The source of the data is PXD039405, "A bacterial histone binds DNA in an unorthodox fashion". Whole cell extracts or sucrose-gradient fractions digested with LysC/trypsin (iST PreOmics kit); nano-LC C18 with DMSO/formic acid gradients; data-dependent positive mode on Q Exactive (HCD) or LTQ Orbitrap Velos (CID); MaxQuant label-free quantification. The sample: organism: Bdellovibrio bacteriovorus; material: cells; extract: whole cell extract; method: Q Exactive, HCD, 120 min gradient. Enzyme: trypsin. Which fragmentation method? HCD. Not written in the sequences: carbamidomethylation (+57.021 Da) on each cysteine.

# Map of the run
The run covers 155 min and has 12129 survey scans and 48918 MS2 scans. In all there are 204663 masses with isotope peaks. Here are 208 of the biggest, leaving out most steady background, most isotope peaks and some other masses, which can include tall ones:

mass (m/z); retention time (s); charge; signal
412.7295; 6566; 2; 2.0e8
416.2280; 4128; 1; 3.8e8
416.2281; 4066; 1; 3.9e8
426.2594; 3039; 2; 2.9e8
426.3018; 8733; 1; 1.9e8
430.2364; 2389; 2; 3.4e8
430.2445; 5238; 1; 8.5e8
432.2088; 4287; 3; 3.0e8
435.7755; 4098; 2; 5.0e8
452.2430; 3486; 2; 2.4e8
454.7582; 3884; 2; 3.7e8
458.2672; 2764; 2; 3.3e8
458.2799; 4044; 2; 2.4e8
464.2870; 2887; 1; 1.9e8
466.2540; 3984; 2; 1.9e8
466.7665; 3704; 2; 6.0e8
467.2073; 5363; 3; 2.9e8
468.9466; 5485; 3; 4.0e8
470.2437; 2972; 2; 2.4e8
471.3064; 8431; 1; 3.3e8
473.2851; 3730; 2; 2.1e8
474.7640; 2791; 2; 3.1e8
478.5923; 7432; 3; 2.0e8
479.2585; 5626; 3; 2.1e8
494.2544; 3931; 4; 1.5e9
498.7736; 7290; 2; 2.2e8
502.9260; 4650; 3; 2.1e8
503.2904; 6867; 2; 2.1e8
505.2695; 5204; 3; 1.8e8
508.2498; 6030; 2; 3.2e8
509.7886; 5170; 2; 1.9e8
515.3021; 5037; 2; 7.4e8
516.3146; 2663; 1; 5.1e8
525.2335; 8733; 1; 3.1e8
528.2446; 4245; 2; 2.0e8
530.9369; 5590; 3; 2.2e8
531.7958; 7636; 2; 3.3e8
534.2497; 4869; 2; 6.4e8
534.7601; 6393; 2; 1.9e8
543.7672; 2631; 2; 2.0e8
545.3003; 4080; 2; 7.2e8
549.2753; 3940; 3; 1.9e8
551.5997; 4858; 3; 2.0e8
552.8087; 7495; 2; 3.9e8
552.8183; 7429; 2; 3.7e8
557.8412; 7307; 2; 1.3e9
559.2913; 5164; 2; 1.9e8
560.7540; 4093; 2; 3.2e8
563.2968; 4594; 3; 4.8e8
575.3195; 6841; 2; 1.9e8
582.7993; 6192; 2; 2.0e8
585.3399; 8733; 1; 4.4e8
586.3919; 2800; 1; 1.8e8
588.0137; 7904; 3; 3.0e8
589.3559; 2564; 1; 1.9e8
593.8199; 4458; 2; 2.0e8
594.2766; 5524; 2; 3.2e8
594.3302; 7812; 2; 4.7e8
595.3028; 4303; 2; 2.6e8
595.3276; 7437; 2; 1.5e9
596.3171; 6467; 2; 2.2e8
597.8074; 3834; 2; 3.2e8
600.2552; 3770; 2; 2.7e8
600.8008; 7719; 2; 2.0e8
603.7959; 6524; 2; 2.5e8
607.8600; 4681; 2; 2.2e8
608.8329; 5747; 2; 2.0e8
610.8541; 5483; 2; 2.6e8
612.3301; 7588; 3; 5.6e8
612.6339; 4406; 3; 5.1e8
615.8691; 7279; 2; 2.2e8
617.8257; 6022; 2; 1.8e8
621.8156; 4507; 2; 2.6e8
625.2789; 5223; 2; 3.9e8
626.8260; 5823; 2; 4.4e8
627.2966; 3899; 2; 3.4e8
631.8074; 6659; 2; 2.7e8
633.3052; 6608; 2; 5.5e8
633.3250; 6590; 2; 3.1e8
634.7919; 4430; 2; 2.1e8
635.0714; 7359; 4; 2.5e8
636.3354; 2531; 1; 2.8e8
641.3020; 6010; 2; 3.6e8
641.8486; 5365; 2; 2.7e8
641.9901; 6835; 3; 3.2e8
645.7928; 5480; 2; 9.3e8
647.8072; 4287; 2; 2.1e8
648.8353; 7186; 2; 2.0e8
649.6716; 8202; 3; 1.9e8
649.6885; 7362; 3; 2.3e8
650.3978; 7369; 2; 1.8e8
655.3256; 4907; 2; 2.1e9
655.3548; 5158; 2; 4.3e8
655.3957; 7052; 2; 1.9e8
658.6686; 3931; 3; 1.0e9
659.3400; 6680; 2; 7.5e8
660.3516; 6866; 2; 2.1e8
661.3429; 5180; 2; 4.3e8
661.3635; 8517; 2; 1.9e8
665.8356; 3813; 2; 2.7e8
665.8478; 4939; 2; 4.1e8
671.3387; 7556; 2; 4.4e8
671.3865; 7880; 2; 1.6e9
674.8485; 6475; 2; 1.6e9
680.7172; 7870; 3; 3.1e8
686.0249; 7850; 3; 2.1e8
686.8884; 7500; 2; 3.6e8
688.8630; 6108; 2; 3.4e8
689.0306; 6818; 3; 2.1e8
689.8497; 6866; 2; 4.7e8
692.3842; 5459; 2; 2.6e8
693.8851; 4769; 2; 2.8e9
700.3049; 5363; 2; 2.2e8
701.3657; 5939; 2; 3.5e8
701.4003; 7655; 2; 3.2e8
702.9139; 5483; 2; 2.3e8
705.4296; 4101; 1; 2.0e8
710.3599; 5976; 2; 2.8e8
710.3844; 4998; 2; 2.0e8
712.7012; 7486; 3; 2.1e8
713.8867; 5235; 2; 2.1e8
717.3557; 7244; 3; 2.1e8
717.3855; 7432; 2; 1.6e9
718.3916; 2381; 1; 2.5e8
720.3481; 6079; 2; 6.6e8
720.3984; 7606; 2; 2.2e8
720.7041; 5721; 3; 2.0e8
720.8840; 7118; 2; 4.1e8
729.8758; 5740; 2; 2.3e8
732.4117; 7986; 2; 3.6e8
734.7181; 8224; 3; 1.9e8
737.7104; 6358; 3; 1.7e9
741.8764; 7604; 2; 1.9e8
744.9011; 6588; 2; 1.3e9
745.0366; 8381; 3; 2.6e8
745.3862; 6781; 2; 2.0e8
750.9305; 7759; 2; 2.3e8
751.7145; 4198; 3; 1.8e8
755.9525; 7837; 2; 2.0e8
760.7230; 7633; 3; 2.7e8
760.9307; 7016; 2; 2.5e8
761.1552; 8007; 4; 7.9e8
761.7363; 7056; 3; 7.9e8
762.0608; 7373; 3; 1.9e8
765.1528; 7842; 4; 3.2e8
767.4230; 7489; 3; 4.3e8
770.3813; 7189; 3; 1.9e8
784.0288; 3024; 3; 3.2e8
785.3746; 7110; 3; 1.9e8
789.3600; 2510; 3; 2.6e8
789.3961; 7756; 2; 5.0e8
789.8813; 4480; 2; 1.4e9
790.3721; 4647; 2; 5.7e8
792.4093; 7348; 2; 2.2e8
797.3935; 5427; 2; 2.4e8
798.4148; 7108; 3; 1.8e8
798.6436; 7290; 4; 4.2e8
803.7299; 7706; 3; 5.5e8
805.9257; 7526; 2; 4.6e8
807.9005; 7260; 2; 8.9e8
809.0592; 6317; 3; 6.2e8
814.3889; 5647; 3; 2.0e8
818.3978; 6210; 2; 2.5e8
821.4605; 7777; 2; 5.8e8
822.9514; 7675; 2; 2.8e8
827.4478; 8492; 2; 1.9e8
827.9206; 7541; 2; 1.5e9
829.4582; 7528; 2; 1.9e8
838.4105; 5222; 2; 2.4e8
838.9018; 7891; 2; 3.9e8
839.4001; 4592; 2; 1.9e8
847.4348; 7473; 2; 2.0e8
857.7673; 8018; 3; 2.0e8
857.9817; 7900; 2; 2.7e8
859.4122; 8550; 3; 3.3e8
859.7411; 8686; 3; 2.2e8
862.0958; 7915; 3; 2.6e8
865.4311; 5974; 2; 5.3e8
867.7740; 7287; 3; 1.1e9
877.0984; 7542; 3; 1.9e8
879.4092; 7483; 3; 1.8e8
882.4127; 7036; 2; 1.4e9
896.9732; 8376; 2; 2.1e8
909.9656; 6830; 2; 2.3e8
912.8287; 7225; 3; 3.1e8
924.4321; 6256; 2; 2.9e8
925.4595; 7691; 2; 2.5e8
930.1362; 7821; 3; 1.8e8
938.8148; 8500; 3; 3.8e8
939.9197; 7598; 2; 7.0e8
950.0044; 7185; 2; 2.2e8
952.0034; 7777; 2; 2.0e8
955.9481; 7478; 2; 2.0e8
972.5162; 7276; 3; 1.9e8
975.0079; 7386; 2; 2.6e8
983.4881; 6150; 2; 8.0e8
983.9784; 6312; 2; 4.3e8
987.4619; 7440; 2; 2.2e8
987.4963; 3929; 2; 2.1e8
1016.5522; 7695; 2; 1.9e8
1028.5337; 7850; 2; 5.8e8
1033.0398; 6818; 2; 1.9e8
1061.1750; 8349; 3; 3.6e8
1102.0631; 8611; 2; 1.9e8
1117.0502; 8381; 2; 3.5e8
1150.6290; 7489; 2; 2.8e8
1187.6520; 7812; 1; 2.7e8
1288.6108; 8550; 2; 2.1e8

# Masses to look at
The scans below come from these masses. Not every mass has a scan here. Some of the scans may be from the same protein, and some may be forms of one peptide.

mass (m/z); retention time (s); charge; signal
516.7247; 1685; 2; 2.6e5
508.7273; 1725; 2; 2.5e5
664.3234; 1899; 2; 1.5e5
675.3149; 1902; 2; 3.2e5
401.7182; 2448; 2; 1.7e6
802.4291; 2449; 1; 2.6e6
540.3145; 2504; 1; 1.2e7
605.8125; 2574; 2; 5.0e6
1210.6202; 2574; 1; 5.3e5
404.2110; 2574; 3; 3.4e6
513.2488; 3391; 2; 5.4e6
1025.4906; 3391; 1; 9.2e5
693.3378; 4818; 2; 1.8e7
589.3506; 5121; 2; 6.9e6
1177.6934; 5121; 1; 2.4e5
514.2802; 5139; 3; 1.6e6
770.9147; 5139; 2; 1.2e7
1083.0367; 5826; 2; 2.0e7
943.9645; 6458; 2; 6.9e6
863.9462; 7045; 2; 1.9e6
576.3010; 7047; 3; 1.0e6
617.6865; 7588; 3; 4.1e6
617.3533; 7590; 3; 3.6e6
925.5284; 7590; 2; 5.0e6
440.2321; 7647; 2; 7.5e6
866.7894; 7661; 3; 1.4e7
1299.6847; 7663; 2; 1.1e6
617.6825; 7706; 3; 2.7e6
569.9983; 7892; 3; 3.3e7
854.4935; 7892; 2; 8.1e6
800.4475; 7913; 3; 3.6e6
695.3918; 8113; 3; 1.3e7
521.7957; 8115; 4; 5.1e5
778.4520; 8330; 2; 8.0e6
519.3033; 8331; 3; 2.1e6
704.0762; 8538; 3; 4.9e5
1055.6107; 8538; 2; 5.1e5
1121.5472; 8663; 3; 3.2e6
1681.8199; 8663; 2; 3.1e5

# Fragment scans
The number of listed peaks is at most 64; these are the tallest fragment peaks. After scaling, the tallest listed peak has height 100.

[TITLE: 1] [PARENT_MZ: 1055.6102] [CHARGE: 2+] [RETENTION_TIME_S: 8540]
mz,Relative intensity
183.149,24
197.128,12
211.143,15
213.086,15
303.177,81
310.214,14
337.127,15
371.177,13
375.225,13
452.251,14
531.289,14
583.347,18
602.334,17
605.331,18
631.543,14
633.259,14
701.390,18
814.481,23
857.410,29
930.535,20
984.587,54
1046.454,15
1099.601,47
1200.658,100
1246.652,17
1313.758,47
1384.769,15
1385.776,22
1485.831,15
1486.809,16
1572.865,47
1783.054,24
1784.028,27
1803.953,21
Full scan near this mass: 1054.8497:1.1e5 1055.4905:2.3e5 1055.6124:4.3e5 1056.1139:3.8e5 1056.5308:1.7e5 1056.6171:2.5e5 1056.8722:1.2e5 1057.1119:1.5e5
Fragment ions:
internal-IP-CO: 183.149
b2-H2O: 197.128
internal-IP: 211.143
y3: 303.177
b3-H2O: 310.214
y5: 531.289
internal-PLSTAI: 583.347
y6: 602.334
y7: 701.390
y8: 814.481
y10: 984.587
y11: 1099.601
y12: 1200.658
y13: 1313.758
y14: 1384.769
y14 isotope: 1385.776
y15: 1485.831
y16: 1572.865
Best match: LTIPLSTAITDGIIVALDGAR
Posterior probability: 0.99
From: histidine kinase (cheA, Q6MHS1)

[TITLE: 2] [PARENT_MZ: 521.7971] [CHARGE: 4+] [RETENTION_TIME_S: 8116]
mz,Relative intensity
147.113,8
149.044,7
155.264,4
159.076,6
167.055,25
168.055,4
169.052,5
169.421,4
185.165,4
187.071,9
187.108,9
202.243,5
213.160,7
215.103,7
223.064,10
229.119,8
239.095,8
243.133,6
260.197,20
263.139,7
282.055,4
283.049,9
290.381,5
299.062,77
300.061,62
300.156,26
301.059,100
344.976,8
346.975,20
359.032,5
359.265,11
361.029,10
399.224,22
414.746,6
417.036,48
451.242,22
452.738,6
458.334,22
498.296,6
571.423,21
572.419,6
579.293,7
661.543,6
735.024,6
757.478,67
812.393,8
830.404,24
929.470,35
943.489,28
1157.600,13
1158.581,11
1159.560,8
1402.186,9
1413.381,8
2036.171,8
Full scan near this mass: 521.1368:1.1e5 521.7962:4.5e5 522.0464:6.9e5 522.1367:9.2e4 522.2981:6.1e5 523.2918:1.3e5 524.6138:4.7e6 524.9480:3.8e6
Fragment ions:
y1: 147.113
a2: 187.108
b2: 215.103
y2: 260.197
internal-LDA: 300.156
y3: 359.265
internal-VLDA: 399.224
y4: 458.334
y5: 571.423
b11++: 579.293
y7: 757.478
b8-H2O: 812.393
b8: 830.404
b9: 929.470
Best match: VDTGRVDSVLDAVGELVVLK
Posterior probability: 0.99
From: histidine kinase (cheA, Q6MHS1)

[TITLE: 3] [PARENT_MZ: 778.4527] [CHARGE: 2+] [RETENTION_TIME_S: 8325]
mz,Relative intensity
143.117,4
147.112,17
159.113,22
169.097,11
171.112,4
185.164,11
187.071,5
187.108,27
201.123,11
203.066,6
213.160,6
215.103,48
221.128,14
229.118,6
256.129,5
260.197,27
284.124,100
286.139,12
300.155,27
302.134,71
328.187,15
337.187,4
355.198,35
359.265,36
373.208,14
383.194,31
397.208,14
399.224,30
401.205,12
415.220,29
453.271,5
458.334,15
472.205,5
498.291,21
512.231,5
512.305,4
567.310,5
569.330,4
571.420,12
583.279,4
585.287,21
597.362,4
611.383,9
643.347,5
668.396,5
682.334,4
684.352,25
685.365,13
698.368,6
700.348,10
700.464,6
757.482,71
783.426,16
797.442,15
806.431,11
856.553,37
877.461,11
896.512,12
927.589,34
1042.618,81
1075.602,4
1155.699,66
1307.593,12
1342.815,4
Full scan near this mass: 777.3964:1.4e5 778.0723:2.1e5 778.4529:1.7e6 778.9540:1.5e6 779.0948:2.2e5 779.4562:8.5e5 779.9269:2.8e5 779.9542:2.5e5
Compared with scan 2, this peptide measures about 528.27 Da lighter. Recurring here: that scan's b2, y1, y2, y3, y4, y5 and y7. Moved by the same mass: that scan's b8 to 302.134 (b3 here), b9 to 401.205 (b4 here).
Fragment ions:
internal-AV-CO: 143.117
y1: 147.112
internal-AV: 171.112
internal-VL-CO: 185.164
internal-DA: 187.071
a2: 187.108
internal-LD-CO: 201.123
internal-DS: 203.066
internal-VL: 213.160
b2: 215.103
internal-LD: 229.118
y2: 260.197
b3-H2O: 284.124
internal-DAV: 286.139
internal-LDA: 300.155
b3: 302.134
internal-VLD: 328.187
y3: 359.265
a4: 373.208
b4-H2O: 383.194
internal-VLDA: 399.224
b4: 401.205
internal-DSVL: 415.220
y4: 458.334
y5: 571.420
b7-H2O: 682.334
b7: 700.348
y6: 700.464
y7: 757.482
y8: 856.553
y9: 927.589
y10: 1042.618
y11: 1155.699
Best match: VDSVLDAVGELVVLK
Posterior probability: 0.99
From: histidine kinase (cheA, Q6MHS1)

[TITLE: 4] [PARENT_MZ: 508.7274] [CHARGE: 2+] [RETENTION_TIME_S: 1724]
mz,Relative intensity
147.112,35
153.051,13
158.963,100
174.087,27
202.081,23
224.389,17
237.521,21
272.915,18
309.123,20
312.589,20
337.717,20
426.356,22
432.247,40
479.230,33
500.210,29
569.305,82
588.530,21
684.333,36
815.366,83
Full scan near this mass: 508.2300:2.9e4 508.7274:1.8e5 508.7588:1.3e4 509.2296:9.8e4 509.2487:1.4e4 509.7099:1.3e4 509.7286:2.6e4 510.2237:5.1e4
Fragment ions:
y1: 147.112
a2: 174.087
b2: 202.081
y4: 432.247
precursor-NH3++: 500.210
y5: 569.305
y6: 684.333
y7: 815.366
Best match: NSMDHGVEK
Posterior probability: 0.99
From: histidine kinase (cheA, Q6MHS1)

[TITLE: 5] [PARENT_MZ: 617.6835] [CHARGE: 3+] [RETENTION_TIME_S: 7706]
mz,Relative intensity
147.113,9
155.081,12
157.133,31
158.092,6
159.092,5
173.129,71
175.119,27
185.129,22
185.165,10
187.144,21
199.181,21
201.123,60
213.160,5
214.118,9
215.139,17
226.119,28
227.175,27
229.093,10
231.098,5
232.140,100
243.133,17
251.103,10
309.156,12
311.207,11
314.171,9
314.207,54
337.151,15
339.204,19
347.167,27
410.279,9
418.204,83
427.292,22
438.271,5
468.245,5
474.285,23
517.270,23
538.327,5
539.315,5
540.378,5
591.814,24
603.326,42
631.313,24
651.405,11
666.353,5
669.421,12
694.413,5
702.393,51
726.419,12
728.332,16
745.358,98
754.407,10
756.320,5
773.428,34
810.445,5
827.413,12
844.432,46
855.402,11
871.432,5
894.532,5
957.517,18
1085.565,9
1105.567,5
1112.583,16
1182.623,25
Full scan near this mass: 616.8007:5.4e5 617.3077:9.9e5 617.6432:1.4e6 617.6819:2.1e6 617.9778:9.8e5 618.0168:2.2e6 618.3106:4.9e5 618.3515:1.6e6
Fragment ions:
internal-PG: 155.081
internal-AL-CO: 157.133
y1-NH3: 158.092
a2: 173.129
y1: 175.119
internal-AL: 185.129
internal-VL-CO: 185.165
internal-LI-CO: 199.181
b2: 201.123
internal-VL: 213.160
internal-VN: 214.118
internal-LE-CO: 215.139
internal-PGA: 226.119
internal-LI: 227.175
internal-NN: 229.093
y2: 232.140
internal-LE: 243.133
b3: 314.207
internal-PGAL: 339.204
y3: 347.167
y4: 418.204
b4: 427.292
internal-PGALV: 438.271
y5: 517.270
b5: 540.378
y12++: 591.814
y6: 631.313
b6-H2O: 651.405
b6: 669.421
y7-NH3: 728.332
y7: 745.358
y8: 844.432
b9: 894.532
y9: 957.517
y11: 1085.565
y12: 1182.623
Best match: TVLILEPGALVNNVAN[+0.9840]GR
Posterior probability: 0.99
From: histidine kinase (cheA, Q6MHS1)

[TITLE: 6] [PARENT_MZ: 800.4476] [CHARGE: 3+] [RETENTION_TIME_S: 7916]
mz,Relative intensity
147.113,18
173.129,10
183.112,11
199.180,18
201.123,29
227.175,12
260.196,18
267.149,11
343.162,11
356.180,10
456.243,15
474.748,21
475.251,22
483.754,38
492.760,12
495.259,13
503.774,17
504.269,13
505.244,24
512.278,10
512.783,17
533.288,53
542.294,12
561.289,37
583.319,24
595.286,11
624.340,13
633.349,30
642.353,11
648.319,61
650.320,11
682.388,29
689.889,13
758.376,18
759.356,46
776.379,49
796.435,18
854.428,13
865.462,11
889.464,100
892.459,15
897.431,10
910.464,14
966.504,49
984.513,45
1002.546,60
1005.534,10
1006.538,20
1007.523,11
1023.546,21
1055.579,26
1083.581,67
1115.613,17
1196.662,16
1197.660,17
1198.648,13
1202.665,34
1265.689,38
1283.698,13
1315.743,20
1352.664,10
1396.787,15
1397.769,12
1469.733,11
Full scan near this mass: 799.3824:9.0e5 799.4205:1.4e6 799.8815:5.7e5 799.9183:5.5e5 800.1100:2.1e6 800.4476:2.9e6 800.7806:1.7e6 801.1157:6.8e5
Fragment ions:
y1: 147.113
internal-TV-CO: 173.129
internal-TV-H2O: 183.112
internal-LL-CO: 199.180
internal-TV: 201.123
internal-LL: 227.175
y2: 260.196
internal-ELVN: 456.243
b9-H2O++: 483.754
b9++: 492.760
y4: 504.269
b10-H2O++: 533.288
b10++: 542.294
y5: 561.289
b5: 583.319
b12-H2O++: 633.349
b12++: 642.353
y6: 648.319
b6: 682.388
b13-H2O++: 689.889
y7-H2O: 758.376
y7-NH3: 759.356
y7: 776.379
b7: 796.435
b8-H2O: 865.462
y8: 889.464
b9-H2O: 966.504
b9: 984.513
y9: 1002.546
a10: 1055.579
b10: 1083.581
b11: 1196.662
b11 isotope: 1197.660
y11: 1202.665
b12-H2O: 1265.689
b12: 1283.698
y12: 1315.743
b13: 1396.787
Best match: SRPELVNSTVISLLLQSGDELK isolated at M+1
Posterior probability: 0.99
From: histidine kinase (cheA, Q6MHS1)

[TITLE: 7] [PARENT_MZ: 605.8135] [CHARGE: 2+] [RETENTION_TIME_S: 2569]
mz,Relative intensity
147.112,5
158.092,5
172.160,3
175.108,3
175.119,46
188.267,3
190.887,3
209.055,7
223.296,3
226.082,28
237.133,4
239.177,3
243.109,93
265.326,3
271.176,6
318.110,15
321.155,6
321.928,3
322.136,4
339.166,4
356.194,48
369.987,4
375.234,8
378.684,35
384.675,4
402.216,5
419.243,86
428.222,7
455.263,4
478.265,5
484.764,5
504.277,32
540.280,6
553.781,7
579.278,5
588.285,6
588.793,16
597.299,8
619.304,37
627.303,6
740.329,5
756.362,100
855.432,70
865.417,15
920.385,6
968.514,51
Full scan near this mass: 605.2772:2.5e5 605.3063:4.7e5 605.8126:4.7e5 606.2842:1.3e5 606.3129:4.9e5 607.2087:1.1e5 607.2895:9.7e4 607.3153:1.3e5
Fragment ions:
y1-NH3: 158.092
y1: 175.119
b2-NH3: 226.082
internal-VH: 237.133
b2: 243.109
b3-NH3: 339.166
b3: 356.194
y3: 375.234
y6++: 378.684
y7++: 428.222
b4: 455.263
y8++: 484.764
y4: 504.277
y9-NH3++: 540.280
precursor-NH3++: 597.299
y5: 619.304
y6: 756.362
y7: 855.432
y8: 968.514
Best match: NQLVHDETVR
Posterior probability: 0.99
From: histidine kinase (cheA, Q6MHS1)

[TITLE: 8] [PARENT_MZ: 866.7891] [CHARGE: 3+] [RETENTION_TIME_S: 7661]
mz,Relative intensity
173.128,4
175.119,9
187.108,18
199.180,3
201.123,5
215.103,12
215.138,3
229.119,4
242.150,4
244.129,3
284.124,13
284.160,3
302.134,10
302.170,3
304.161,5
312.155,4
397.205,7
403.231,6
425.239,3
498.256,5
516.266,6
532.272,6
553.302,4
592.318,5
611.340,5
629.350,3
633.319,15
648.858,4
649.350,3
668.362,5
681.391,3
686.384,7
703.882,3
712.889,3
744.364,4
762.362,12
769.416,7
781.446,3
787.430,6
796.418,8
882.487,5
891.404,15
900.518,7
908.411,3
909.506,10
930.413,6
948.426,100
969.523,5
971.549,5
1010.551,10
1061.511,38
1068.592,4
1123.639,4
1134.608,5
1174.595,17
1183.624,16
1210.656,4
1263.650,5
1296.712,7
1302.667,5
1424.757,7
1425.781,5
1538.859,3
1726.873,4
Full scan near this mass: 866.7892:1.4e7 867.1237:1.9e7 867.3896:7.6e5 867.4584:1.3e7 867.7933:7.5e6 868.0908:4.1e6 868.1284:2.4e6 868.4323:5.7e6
Fragment ions:
internal-SL-CO: 173.128
y1: 175.119
a2: 187.108
internal-SL: 201.123
b2: 215.103
internal-LT: 215.138
internal-LD: 229.119
internal-LQ: 242.150
internal-DK: 244.129
b3-H2O: 284.124
internal-SLT-H2O: 284.160
b3: 302.134
internal-SLT: 302.170
y2: 304.161
internal-PVD: 312.155
b4-H2O: 397.205
y3: 403.231
internal-PVDL: 425.239
b5-H2O: 498.256
b5: 516.266
y4: 532.272
b11++: 592.318
b6-H2O: 611.340
b6: 629.350
y5: 633.319
b12++: 648.858
b13-H2O++: 703.882
b13++: 712.889
y6: 762.362
y7: 891.404
y8-H2O: 930.413
y8: 948.426
b9: 969.523
y9: 1061.511
b10: 1068.592
y10: 1174.595
b11: 1183.624
b12: 1296.712
y11: 1302.667
b13: 1424.757
y15: 1726.873
Best match: DVSLTLDKPVDLQLIGEETEVER
Posterior probability: 0.99
From: histidine kinase (cheA, Q6MHS1)

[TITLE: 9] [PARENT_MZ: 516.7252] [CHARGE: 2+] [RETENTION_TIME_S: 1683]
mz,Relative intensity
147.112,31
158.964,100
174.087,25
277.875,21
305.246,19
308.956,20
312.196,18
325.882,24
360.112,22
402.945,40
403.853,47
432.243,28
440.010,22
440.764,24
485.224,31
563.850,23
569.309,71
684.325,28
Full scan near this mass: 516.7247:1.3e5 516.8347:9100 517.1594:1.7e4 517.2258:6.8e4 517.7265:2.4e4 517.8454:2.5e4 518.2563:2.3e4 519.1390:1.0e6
Against scan 4, this peptide measures about 16.00 Da heavier. The peaks in common include scan 4's y1, y4, y5 and y6.
Fragment ions:
y1: 147.112
a2: 174.087
y4: 432.243
y5: 569.309
y6: 684.325
Best match: NSM[+15.9949]DHGVEK
Posterior probability: 0.99
From: histidine kinase (cheA, Q6MHS1)

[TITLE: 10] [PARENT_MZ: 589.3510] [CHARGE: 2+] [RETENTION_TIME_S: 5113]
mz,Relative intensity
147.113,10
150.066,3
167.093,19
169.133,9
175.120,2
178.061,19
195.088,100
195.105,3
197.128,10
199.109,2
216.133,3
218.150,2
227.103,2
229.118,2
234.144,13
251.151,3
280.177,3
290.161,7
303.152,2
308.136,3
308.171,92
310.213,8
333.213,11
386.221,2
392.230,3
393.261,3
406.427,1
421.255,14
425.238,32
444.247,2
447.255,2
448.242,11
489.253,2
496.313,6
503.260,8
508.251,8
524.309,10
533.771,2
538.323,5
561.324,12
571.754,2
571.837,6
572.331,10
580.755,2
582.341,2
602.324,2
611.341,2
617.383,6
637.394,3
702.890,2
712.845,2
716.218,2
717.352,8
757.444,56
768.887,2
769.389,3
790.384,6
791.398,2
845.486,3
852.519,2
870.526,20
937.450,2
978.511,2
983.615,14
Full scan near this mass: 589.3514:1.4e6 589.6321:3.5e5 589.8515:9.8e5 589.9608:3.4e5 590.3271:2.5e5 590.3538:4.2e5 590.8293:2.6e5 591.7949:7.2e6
Fragment ions:
y1: 147.113
a2: 167.093
internal-PV-CO: 169.133
b2: 195.088
internal-PV: 197.128
y2-H2O: 216.133
internal-ID: 229.118
y2: 234.144
a3: 280.177
b3-H2O: 290.161
b3: 308.171
internal-LPV: 310.213
y3: 333.213
a4: 393.261
b4: 421.255
internal-PVID: 425.238
y4: 448.242
internal-PVIDV: 524.309
y5: 561.324
internal-PVIDVS: 611.341
b6: 617.383
y7: 757.444
b8: 845.486
y8-H2O: 852.519
y8: 870.526
y9: 983.615
Best match: GHLLPVIDVSK
Posterior probability: 0.99
From: histidine kinase (cheA, Q6MHS1)
Probably co-isolated: LHGAEPANFLDVGGGANK, 3+, precursor 589.63. Ions: b2 251.151, y6 503.260, b5 508.251, y7 602.324, y8 717.352, b8 790.384, b9 937.450

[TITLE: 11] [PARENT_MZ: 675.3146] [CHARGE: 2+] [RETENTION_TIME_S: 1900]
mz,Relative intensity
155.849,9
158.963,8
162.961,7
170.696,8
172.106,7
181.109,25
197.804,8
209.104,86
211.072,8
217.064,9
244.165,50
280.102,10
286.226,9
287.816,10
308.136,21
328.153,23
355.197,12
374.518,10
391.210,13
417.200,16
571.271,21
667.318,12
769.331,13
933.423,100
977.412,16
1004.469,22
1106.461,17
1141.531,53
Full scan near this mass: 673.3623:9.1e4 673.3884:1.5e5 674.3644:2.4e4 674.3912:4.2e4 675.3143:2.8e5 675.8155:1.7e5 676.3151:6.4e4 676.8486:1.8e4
Fragment ions:
a2: 181.109
b2: 209.104
y2: 244.165
b3-H2O: 328.153
y3-H2O: 355.197
b4: 417.200
y11++: 571.271
y9: 933.423
b10: 977.412
y10: 1004.469
b11: 1106.461
y11: 1141.531
Best match: HAHAPAPSADEPK with a sodium ion in place of a proton (+21.982 Da); the site is not settled
Posterior probability: 0.40
From: histidine kinase (cheA, Q6MHS1), if the peptide is right

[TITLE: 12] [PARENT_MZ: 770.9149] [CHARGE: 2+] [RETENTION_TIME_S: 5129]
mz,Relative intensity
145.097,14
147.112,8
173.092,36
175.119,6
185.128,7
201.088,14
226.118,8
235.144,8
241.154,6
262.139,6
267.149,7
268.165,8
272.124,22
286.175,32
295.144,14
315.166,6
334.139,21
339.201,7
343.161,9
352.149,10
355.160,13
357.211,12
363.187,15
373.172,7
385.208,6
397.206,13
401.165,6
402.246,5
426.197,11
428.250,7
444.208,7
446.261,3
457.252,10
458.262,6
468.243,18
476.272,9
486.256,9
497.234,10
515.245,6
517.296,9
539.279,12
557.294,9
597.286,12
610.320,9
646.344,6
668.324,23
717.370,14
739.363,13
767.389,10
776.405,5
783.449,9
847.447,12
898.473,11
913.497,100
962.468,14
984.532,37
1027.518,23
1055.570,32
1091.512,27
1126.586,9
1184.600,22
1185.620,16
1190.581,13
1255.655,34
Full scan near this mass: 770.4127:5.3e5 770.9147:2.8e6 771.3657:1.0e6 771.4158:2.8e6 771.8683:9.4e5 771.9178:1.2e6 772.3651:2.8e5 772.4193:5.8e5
Fragment ions:
a2: 145.097
y1: 147.112
b2: 173.092
internal-AI: 185.128
internal-AE: 201.088
b3-H2O: 268.165
internal-AEA: 272.124
b3: 286.175
b4-H2O: 339.201
internal-AEAA: 343.161
b4: 357.211
internal-AIAE: 385.208
internal-PVAE: 397.206
internal-AEAE: 401.165
y4-H2O: 428.250
y4: 446.261
y9++: 457.252
a5: 458.262
b5-H2O: 468.243
b5: 486.256
y5: 517.296
b6-H2O: 539.279
b6: 557.294
internal-PVAEAE: 597.286
b7-H2O: 610.320
y6: 646.344
y7: 717.370
y9: 913.497
y10: 984.532
y11: 1055.570
y12: 1184.600
y13: 1255.655
Best match: TAIAEAAPVAEAEAVK
Posterior probability: 0.99
From: histidine kinase (cheA, Q6MHS1)
Probably co-isolated: TSYVEDANM[+15.9949]LQVR, 2+, precursor 771.37. Ions: y1 175.119, b3 352.149, y3 402.246, y6 776.405, y7 847.447, y8 962.468, y9 1091.512, y10 1190.581

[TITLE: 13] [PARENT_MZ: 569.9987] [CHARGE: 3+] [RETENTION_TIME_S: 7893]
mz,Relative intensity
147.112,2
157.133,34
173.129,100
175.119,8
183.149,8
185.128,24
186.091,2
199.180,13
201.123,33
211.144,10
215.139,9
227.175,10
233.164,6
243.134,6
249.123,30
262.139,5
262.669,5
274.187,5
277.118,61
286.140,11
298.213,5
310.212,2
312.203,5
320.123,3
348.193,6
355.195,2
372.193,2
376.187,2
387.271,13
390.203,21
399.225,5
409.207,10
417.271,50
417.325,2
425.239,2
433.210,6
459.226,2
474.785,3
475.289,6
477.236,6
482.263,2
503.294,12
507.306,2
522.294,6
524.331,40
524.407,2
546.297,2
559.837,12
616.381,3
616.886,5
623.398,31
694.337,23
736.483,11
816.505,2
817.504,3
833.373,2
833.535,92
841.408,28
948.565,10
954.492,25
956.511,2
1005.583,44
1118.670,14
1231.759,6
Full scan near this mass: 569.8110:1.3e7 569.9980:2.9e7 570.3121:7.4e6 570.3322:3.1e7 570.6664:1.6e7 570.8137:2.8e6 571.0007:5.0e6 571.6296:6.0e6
Fragment ions:
a2: 173.129
y1: 175.119
internal-PL-CO: 183.149
internal-LL-CO: 199.180
b2: 201.123
internal-PL: 211.144
internal-EL-CO: 215.139
internal-LL: 227.175
internal-EL: 243.134
internal-FE-CO: 249.123
y4++: 262.669
y2: 274.187
internal-FE: 277.118
internal-LGD: 286.140
internal-PLV: 310.212
y5++: 312.203
b3: 348.193
internal-FEL-H2O: 372.193
internal-VFE: 376.187
y3: 387.271
internal-FEL: 390.203
internal-LLGD: 399.225
y7++: 417.271
internal-DPLV: 425.239
b4-H2O: 459.226
y8++: 474.785
b4: 477.236
y9++: 503.294
y4-NH3: 507.306
y4: 524.331
y10++: 559.837
y11++: 616.381
y5: 623.398
y6: 736.483
y7-NH3: 816.505
y7: 833.535
y8: 948.565
b9-H2O: 954.492
y9: 1005.583
y10: 1118.670
y11: 1231.759
Best match: TVFELLGDPLVHLVR
Posterior probability: 0.99
From: histidine kinase (cheA, Q6MHS1)
Probably co-isolated: AILFGDLFDK, 2+, precursor 569.81. Ions: y1 147.112, b2 185.128, y2 262.139, b3 298.213, y3 409.207, y4 522.294, y6 694.337, y7 841.408

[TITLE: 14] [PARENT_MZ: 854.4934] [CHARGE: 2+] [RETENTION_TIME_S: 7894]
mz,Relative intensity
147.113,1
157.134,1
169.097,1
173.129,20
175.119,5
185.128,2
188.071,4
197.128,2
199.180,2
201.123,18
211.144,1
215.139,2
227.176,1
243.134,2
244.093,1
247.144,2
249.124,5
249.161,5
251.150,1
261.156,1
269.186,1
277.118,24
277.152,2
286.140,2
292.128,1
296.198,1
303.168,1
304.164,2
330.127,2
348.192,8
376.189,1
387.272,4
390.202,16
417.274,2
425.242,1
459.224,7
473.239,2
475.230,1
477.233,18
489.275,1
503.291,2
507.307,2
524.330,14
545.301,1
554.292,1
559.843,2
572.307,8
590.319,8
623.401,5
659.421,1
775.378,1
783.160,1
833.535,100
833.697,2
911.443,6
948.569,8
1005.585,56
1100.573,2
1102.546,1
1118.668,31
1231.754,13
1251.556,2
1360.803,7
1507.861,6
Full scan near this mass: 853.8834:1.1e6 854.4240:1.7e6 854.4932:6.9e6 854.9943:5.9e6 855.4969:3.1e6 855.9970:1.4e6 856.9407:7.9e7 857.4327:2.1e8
Same neutral mass as scan 13, at another charge and at about the same time. Recurring here: scan 13's y7, y7++, y8, y9, y9++, y10, y10++ and y11.
Fragment ions:
a2: 173.129
y1: 175.119
internal-LL-CO: 199.180
b2: 201.123
internal-PL: 211.144
internal-EL-CO: 215.139
internal-LL: 227.176
internal-EL: 243.134
internal-VF: 247.144
internal-FE-CO: 249.124
internal-HL: 251.150
internal-FE: 277.118
internal-LGD: 286.140
b3: 348.192
internal-VFE: 376.189
y3: 387.272
internal-FEL: 390.202
y7++: 417.274
internal-DPLV: 425.242
b4-H2O: 459.224
b4: 477.233
internal-VFEL: 489.275
y9++: 503.291
y4-NH3: 507.307
y4: 524.330
y10++: 559.843
b5-H2O: 572.307
b5: 590.319
y5: 623.401
internal-PLVHLV: 659.421
y7: 833.535
y8: 948.569
y9: 1005.585
y10: 1118.668
y11: 1231.754
y12: 1360.803
y13: 1507.861
Best match: TVFELLGDPLVHLVR
Posterior probability: 0.99
From: histidine kinase (cheA, Q6MHS1)

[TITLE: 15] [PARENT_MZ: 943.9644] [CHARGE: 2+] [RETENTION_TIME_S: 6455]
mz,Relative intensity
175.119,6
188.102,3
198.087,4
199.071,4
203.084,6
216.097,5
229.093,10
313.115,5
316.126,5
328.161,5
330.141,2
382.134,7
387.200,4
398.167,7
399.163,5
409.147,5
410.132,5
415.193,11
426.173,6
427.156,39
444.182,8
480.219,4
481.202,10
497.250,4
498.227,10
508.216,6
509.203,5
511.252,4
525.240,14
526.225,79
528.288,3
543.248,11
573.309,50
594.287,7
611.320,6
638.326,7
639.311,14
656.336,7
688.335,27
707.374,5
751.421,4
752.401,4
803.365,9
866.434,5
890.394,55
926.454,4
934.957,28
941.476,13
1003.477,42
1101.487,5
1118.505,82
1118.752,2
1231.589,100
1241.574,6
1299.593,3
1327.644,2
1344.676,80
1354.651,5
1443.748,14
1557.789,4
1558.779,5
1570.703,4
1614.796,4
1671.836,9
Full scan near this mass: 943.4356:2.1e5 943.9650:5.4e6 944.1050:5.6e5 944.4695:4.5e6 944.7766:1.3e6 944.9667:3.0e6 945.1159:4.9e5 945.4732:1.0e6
Fragment ions:
y1: 175.119
a2: 188.102
b2-H2O: 198.087
b2-NH3: 199.071
b2: 216.097
internal-GGN: 229.093
b4-NH3: 313.115
internal-SGGN: 316.126
internal-GGNV: 328.161
b4: 330.141
b5-H2O: 426.173
b5-NH3: 427.156
b5: 444.182
b6-H2O: 525.240
b6-NH3: 526.225
b6: 543.248
y6: 573.309
b7-H2O: 638.326
b7-NH3: 639.311
b7: 656.336
y7: 688.335
b8-NH3: 752.401
y8: 803.365
b9-H2O: 866.434
y9: 890.394
precursor-H2O++: 934.957
y10: 1003.477
y11-NH3: 1101.487
y11: 1118.505
y12: 1231.589
y13-NH3: 1327.644
y13: 1344.676
y14: 1443.748
y15: 1557.789
y16: 1614.796
y17: 1671.836
Best match: QSGGNVIIDISDDGGGINR
Posterior probability: 0.99
From: histidine kinase (cheA, Q6MHS1)

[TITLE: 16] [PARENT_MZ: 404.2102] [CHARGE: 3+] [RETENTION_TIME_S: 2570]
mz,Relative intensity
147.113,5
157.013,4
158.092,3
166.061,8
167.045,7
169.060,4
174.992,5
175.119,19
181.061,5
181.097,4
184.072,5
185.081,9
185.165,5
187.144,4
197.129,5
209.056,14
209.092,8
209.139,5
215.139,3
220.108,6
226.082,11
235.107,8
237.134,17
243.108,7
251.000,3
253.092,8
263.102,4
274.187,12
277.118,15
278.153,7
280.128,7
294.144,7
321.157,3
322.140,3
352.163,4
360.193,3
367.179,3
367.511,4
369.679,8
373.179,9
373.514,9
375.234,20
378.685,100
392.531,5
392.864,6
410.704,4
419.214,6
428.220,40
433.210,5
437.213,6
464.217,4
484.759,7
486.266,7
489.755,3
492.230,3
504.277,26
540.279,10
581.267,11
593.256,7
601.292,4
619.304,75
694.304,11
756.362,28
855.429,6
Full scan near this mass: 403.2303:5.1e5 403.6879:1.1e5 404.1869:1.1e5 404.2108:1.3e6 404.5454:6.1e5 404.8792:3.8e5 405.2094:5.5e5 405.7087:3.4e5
Same neutral mass as scan 7, at another charge and at about the same time. Recurring here: that scan's y3, y4, y5, y6, y6++, y7, y7++ and y8++.
Fragment ions:
y1-NH3: 158.092
y1: 175.119
internal-VH-CO: 209.139
b2-NH3: 226.082
internal-VH: 237.134
b2: 243.108
internal-HD: 253.092
y2: 274.187
internal-VHD: 352.163
y6-H2O++: 369.679
y3: 375.234
y6++: 378.685
y7-H2O++: 419.214
y7++: 428.220
y8++: 484.759
y4-H2O: 486.266
y4: 504.277
y9-NH3++: 540.279
y5-H2O: 601.292
y5: 619.304
y6: 756.362
y7: 855.429
Best match: NQLVHDETVR
Posterior probability: 0.99
From: histidine kinase (cheA, Q6MHS1)

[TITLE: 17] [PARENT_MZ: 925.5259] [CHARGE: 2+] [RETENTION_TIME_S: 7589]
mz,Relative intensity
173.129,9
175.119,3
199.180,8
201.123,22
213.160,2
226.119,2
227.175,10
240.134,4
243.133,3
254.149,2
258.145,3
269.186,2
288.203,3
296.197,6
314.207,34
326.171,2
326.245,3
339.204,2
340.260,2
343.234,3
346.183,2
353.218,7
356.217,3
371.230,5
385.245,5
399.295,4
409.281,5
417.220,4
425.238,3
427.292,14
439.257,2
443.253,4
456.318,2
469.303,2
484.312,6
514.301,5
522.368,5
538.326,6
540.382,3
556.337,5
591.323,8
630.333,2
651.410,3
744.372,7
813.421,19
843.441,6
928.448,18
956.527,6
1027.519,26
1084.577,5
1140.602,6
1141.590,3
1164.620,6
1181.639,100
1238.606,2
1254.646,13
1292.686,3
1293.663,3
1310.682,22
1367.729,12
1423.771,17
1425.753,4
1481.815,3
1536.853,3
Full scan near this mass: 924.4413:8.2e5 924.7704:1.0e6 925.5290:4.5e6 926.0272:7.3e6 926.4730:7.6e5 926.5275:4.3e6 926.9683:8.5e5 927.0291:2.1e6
Relative to scan 5, this peptide measures about 0.99 Da lighter. Recurring here: that scan's b2, b3, b4 and y1. Moved by the same mass: scan 5's y3 to 346.183, y4 to 417.220, y6 to 630.333, y7 to 744.372, y8 to 843.441.
Fragment ions:
a2: 173.129
y1: 175.119
internal-LI-CO: 199.180
b2: 201.123
internal-VL: 213.160
internal-PGA: 226.119
internal-LI: 227.175
internal-LE: 243.133
b3-H2O: 296.197
b3: 314.207
internal-VLI: 326.245
internal-PGAL: 339.204
internal-LIL: 340.260
y3: 346.183
internal-ILE: 356.217
a4: 399.295
b4-H2O: 409.281
y4: 417.220
b4: 427.292
internal-LILE: 469.303
b5-H2O: 522.368
y12++: 591.323
y6: 630.333
b6-H2O: 651.410
y7: 744.372
y8: 843.441
y9: 956.527
y11: 1084.577
y12-NH3: 1164.620
y12: 1181.639
y13-NH3: 1293.663
y13: 1310.682
y14: 1423.771
y15: 1536.853
Best match: TVLILEPGALVNNVANGR
Posterior probability: 0.99
From: histidine kinase (cheA, Q6MHS1)

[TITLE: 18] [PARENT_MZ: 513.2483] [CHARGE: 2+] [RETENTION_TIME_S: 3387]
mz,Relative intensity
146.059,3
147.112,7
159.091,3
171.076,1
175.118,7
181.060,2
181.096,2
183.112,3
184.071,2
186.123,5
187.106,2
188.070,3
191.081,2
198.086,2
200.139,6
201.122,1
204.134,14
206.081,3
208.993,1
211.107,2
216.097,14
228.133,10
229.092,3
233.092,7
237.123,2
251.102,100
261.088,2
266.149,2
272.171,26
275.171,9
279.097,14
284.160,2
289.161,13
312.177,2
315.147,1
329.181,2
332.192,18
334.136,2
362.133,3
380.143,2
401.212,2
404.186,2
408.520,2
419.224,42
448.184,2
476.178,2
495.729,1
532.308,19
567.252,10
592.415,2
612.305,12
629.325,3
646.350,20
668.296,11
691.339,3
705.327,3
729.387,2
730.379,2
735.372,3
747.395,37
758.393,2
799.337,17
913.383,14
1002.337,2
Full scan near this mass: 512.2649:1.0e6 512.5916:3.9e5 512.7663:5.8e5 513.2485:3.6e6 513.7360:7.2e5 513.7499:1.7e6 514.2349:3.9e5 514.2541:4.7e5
Fragment ions:
y1: 147.112
internal-IS-H2O: 183.112
y2-H2O: 186.123
y2-NH3: 187.106
internal-TN-H2O: 198.086
internal-IS: 201.122
y2: 204.134
internal-TN: 216.097
a2: 251.102
b2-H2O: 261.088
y3: 275.171
b2: 279.097
internal-TNI: 329.181
y4: 332.192
b3-H2O: 362.133
b3: 380.143
y5-H2O: 401.212
y5: 419.224
b4-H2O: 476.178
y6: 532.308
y7-NH3: 629.325
y7: 646.350
y8-H2O: 729.387
y8-NH3: 730.379
y8: 747.395
Best match: DYTNISGAGK
Posterior probability: 0.99
From: histidine kinase (cheA, Q6MHS1)
Probably co-isolated: INMTYDNR, 2+, precursor 513.74. Ions: y1 175.118, b2 228.133, y2 289.161, y3 404.186, y4 567.252, y5 668.296, y6 799.337, y7 913.383

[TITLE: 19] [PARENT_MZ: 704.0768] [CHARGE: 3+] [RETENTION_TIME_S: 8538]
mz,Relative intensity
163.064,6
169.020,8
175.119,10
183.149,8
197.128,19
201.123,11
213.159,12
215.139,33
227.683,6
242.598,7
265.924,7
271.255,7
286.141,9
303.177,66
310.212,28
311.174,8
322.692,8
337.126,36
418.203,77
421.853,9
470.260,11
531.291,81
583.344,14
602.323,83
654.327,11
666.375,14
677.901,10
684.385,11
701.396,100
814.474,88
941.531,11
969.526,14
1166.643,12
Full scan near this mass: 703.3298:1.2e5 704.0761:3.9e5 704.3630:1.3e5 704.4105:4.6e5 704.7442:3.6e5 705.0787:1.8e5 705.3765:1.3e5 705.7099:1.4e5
The same neutral mass as scan 1, in a different charge state and at about the same time. Recurring here: scan 1's y3, y5, y6, y7 and y8.
Fragment ions:
y1: 175.119
b2-H2O: 197.128
internal-LS: 201.123
internal-IV: 213.159
b2: 215.139
internal-DGI: 286.141
y3: 303.177
b3-H2O: 310.212
y4: 418.203
internal-PLSTA: 470.260
y5: 531.291
internal-PLSTAI: 583.344
y6: 602.323
y20+++: 666.375
y14-NH3++: 684.385
y7: 701.396
y8: 814.474
Best match: LTIPLSTAITDGIIVALDGAR
Posterior probability: 0.90
From: histidine kinase (cheA, Q6MHS1)

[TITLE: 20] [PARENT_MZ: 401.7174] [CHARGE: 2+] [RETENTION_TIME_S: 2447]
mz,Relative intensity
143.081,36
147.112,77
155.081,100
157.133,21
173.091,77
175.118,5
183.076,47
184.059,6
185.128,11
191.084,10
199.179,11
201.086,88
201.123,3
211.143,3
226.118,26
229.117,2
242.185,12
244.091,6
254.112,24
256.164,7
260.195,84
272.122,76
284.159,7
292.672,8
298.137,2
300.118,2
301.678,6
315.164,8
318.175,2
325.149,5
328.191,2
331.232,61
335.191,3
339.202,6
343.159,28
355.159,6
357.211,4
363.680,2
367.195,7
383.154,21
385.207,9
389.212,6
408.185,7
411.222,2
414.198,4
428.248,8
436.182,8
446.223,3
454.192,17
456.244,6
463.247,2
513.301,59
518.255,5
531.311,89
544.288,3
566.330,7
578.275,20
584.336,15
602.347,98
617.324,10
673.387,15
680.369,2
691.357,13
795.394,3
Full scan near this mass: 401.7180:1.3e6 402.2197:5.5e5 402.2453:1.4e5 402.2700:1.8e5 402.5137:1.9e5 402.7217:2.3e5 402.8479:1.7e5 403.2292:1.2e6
Fragment ions:
internal-AA: 143.081
y1: 147.112
internal-AL-CO: 157.133
a2: 173.091
b2-H2O: 183.076
internal-AL: 185.128
b2: 201.086
y2-H2O: 242.185
b3-H2O: 254.112
internal-AAL: 256.164
y2: 260.195
b3: 272.122
y6-H2O++: 292.672
y6++: 301.678
y7-H2O++: 328.191
y3: 331.232
internal-AAEA: 343.159
b4-H2O: 383.154
internal-EAAL: 385.207
b5-H2O: 454.192
y5-H2O: 513.301
y5: 531.311
y6-H2O: 584.336
y6: 602.347
y7: 673.387
Best match: EAAEAALK
Posterior probability: 0.99
From: histidine kinase (cheA, Q6MHS1)

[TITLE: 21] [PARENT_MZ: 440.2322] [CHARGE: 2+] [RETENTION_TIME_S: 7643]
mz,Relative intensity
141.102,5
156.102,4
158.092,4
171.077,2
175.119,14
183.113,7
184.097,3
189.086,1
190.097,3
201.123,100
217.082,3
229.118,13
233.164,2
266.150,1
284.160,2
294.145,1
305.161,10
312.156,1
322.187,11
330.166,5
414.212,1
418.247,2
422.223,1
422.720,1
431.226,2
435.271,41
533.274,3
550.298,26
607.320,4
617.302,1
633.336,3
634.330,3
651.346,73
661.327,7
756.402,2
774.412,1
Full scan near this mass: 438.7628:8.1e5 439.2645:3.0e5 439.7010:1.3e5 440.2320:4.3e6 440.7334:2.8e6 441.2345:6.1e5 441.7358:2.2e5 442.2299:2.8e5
Fragment ions:
y1-NH3: 158.092
y1: 175.119
internal-TD-CO: 189.086
a2: 201.123
internal-TD: 217.082
b2: 229.118
y2-NH3: 305.161
b3-H2O: 312.156
y2: 322.187
b3: 330.166
y3-NH3: 418.247
precursor-H2O++: 431.226
y3: 435.271
y4-NH3: 533.274
y4: 550.298
y5-H2O: 633.336
y5: 651.346
Best match: DLTDIFR
Posterior probability: 0.99
From: histidine kinase (cheA, Q6MHS1)

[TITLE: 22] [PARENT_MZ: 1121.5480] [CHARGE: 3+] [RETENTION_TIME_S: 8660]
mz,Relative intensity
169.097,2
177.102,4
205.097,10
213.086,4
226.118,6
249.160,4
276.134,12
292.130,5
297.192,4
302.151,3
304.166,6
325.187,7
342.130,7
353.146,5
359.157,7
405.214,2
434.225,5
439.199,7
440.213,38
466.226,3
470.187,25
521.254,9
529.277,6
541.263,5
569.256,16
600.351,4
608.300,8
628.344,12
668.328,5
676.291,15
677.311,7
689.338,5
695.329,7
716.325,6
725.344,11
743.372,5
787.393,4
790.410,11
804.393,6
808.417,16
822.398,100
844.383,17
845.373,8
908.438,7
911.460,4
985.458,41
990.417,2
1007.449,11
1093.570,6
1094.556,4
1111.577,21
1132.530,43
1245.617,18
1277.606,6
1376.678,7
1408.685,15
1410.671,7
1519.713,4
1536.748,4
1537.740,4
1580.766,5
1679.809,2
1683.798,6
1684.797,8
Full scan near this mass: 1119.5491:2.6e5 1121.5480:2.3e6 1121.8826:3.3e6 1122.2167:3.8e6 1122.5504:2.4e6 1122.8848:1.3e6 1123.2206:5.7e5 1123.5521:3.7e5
Fragment ions:
internal-PA: 169.097
a2: 177.102
b2: 205.097
internal-DP: 213.086
internal-PAG: 226.118
internal-FQ: 276.134
internal-QY: 292.130
internal-PGF: 302.151
b3: 304.166
internal-VPAG: 325.187
internal-PDE: 342.130
internal-QYI: 405.214
y4: 434.225
internal-FQY: 439.199
internal-PAGVD: 440.213
internal-PDEQ: 470.187
y5: 521.254
b6: 529.277
internal-PDEQV: 569.256
a7: 600.351
b7: 628.344
y6: 668.328
internal-PDEQVF: 716.325
y7: 725.344
b8: 743.372
y8-H2O: 804.393
y8: 822.398
b10: 911.460
y9: 985.458
b12-H2O: 1093.570
b12: 1111.577
y10: 1132.530
y11: 1245.617
y12: 1408.685
y13-NH3: 1519.713
y13: 1536.748
y13 isotope: 1537.740
b16: 1580.766
b17: 1679.809
y14: 1683.798
y14 isotope: 1684.797
Best match: GFVPAGVDPASIPDEQVFQYIFYPGFSTADK
Posterior probability: 0.99
From: histidine kinase (cheA, Q6MHS1)

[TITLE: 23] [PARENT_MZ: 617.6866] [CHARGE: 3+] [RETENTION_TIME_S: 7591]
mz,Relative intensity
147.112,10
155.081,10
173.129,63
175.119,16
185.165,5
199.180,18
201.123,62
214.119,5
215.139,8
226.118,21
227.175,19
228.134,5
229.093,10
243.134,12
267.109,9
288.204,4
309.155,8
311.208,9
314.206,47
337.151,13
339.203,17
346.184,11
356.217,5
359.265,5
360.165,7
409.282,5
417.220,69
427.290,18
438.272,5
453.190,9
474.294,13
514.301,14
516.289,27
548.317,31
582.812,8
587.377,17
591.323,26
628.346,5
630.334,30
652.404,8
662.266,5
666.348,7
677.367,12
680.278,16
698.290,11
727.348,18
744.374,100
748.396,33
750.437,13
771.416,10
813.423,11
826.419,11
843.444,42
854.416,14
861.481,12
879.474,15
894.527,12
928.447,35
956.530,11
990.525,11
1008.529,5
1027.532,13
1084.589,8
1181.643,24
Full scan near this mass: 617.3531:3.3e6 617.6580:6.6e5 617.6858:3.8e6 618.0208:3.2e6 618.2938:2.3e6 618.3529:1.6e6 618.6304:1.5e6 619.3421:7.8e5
Fragment ions:
internal-PG: 155.081
a2: 173.129
y1: 175.119
internal-LI-CO: 199.180
b2: 201.123
internal-VN: 214.119
internal-LE-CO: 215.139
internal-PGA: 226.118
internal-LI: 227.175
internal-NN: 229.093
internal-LE: 243.134
b3: 314.206
internal-PGAL: 339.203
y3: 346.184
internal-ILE: 356.217
b4-H2O: 409.282
y4: 417.220
b4: 427.290
internal-PGALV: 438.272
y5: 516.289
y12-NH3++: 582.812
y12++: 591.323
y6: 630.334
y7-NH3: 727.348
y7: 744.374
y8-NH3: 826.419
y8: 843.444
b9: 894.527
y9: 956.530
y11: 1084.589
y12: 1181.643
Best match: TVLILEPGALVNNVANGR isolated at M+1
Posterior probability: 0.99
From: histidine kinase (cheA, Q6MHS1)

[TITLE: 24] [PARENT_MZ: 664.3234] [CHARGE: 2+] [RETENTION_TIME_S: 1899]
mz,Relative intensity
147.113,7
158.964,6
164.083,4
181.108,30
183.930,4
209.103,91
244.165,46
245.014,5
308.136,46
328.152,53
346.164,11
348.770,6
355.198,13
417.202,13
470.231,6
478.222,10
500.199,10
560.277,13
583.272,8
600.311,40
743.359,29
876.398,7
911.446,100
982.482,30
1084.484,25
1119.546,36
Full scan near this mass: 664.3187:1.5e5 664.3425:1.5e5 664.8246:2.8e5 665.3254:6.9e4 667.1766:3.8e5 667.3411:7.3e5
Fragment ions:
y1: 147.113
a2: 181.108
b2: 209.103
y2: 244.165
b3-H2O: 328.152
b3: 346.164
y3-H2O: 355.198
b4: 417.202
y4-H2O: 470.231
b10++: 478.222
internal-PSADE: 500.199
y11++: 560.277
y7: 743.359
y9: 911.446
y10: 982.482
b11: 1084.484
y11: 1119.546
Best match: HAHAPAPSADEPK
Posterior probability: 0.99
From: histidine kinase (cheA, Q6MHS1)

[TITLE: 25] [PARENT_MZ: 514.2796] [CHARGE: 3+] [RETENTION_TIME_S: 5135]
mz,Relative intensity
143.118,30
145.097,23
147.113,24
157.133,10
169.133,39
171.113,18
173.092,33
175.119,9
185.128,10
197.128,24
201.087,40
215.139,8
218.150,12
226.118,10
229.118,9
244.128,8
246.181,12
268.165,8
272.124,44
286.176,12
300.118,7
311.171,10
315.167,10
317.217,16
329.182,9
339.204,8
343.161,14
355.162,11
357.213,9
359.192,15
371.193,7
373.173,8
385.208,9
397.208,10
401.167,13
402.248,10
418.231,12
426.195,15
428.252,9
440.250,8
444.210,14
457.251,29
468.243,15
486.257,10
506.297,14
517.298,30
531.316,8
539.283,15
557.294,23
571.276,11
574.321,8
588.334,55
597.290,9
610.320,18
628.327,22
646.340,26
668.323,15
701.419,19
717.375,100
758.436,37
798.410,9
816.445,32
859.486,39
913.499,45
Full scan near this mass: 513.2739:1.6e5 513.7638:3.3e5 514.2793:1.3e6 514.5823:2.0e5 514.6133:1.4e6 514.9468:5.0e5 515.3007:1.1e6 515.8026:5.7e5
The same neutral mass as scan 12, at another charge and at about the same time. Recurring here: that scan's b5, b6, y1, y5, y6, y7, y9 and y9++.
Fragment ions:
internal-VA-CO: 143.118
a2: 145.097
y1: 147.113
internal-AI-CO: 157.133
internal-PV-CO: 169.133
internal-VA: 171.113
b2: 173.092
internal-AI: 185.128
internal-PV: 197.128
internal-AE: 201.087
y2: 246.181
b3-H2O: 268.165
internal-AEA: 272.124
b3: 286.176
y3: 317.217
b4-H2O: 339.204
internal-AEAA: 343.161
b4: 357.213
y7++: 359.192
internal-VAEA: 371.193
internal-AIAE: 385.208
internal-PVAE: 397.208
internal-AEAE: 401.167
y4-H2O: 428.252
y9++: 457.251
b5-H2O: 468.243
b5: 486.257
y5: 517.298
b6-H2O: 539.283
b6: 557.294
internal-PVAEAE: 597.290
b7-H2O: 610.320
b7: 628.327
y6: 646.340
y7: 717.375
y8: 816.445
y9: 913.499
Best match: TAIAEAAPVAEAEAVK
Posterior probability: 0.99
From: histidine kinase (cheA, Q6MHS1)

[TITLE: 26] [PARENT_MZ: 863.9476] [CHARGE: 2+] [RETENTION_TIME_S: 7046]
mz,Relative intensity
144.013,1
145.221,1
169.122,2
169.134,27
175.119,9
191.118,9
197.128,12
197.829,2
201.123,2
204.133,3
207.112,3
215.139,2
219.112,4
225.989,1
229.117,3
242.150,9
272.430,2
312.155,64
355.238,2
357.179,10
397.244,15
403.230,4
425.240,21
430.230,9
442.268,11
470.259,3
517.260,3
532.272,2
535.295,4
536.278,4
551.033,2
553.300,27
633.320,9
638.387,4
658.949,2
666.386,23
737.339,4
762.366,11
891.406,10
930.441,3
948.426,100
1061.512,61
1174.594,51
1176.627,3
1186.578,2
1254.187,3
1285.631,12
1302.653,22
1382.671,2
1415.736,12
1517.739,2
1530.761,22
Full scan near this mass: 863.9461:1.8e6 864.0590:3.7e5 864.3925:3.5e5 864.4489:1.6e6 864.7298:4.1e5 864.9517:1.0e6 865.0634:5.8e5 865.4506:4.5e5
Against scan 8, this peptide measures about 871.46 Da lighter. Recurring here: that scan's y4, y5, y6, y7, y8, y9, y10 and y11. Moved by the same mass: that scan's b10 to 197.128 (b2 here), b11 to 312.155 (b3 here), b12 to 425.240 (b4 here), b13 to 553.300 (b5 here).
Fragment ions:
a2: 169.134
y1: 175.119
b2: 197.128
internal-DL-CO: 201.123
internal-DL: 229.117
internal-LQ: 242.150
b3: 312.155
internal-DLQ: 357.179
a4: 397.244
y3: 403.230
b4: 425.240
internal-DLQL: 470.259
y4: 532.272
b5: 553.300
y5: 633.320
a6: 638.387
b6: 666.386
y6: 762.366
y7: 891.406
y8: 948.426
y9: 1061.512
y10: 1174.594
y11-NH3: 1285.631
y11: 1302.653
y12: 1415.736
y13: 1530.761
Best match: PVDLQLIGEETEVER
Posterior probability: 0.99
From: histidine kinase (cheA, Q6MHS1)

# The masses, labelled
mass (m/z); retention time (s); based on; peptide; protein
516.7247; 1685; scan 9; NSM[+15.9949]DHGVEK; cheA
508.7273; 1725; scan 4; NSMDHGVEK; cheA
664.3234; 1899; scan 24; HAHAPAPSADEPK; cheA
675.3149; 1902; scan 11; HAHAPAPSADEPK + a sodium ion in place of a proton (+21.982 Da) (site open) (only a guess); cheA, if the peptide is right
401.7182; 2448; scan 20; EAAEAALK; cheA
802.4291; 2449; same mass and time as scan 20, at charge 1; EAAEAALK; cheA
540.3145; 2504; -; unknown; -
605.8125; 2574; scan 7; NQLVHDETVR; cheA
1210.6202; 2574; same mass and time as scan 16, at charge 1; NQLVHDETVR; cheA
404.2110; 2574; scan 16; NQLVHDETVR; cheA
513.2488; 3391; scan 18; DYTNISGAGK; cheA
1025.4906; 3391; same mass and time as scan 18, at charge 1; DYTNISGAGK; cheA
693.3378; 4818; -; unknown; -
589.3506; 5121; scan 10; GHLLPVIDVSK; cheA
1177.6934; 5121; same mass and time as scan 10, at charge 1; GHLLPVIDVSK; cheA
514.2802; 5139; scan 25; TAIAEAAPVAEAEAVK; cheA
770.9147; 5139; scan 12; TAIAEAAPVAEAEAVK; cheA
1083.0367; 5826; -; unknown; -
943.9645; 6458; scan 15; QSGGNVIIDISDDGGGINR; cheA
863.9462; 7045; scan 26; PVDLQLIGEETEVER; cheA
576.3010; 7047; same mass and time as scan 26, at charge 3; PVDLQLIGEETEVER; cheA
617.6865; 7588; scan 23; TVLILEPGALVNNVANGR isolated at M+1; cheA
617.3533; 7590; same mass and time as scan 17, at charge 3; TVLILEPGALVNNVANGR; cheA
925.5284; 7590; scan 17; TVLILEPGALVNNVANGR; cheA
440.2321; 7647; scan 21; DLTDIFR; cheA
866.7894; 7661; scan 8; DVSLTLDKPVDLQLIGEETEVER; cheA
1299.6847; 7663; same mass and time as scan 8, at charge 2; DVSLTLDKPVDLQLIGEETEVER; cheA
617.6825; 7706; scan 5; TVLILEPGALVNNVAN[+0.9840]GR; cheA
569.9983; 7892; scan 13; TVFELLGDPLVHLVR; cheA
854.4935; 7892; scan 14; TVFELLGDPLVHLVR; cheA
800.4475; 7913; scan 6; SRPELVNSTVISLLLQSGDELK isolated at M+1; cheA
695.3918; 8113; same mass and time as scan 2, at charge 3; VDTGRVDSVLDAVGELVVLK; cheA
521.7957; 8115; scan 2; VDTGRVDSVLDAVGELVVLK; cheA
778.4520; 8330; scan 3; VDSVLDAVGELVVLK; cheA
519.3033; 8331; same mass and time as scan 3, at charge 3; VDSVLDAVGELVVLK; cheA
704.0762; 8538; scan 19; LTIPLSTAITDGIIVALDGAR; cheA
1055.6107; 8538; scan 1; LTIPLSTAITDGIIVALDGAR; cheA
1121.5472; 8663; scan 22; GFVPAGVDPASIPDEQVFQYIFYPGFSTADK; cheA
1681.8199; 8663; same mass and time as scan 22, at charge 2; GFVPAGVDPASIPDEQVFQYIFYPGFSTADK; cheA

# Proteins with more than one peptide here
- Scans 1, 2, 3, 4, 5, 6, 7, 8, 9, 10, 12, 13, 14, 15, 16, 17, 18, 19, 20, 21, 22, 23, 24, 25 and 26: 18 peptides of histidine kinase (cheA, Q6MHS1). These scans cover residues 30-36, 69-90, 127-139, 188-211, 266-295, 341-387, 408-426, 437-467, 506-526, 544-553, 559-569 and 650-667 of its 671 residues. Scan 11 may belong here too.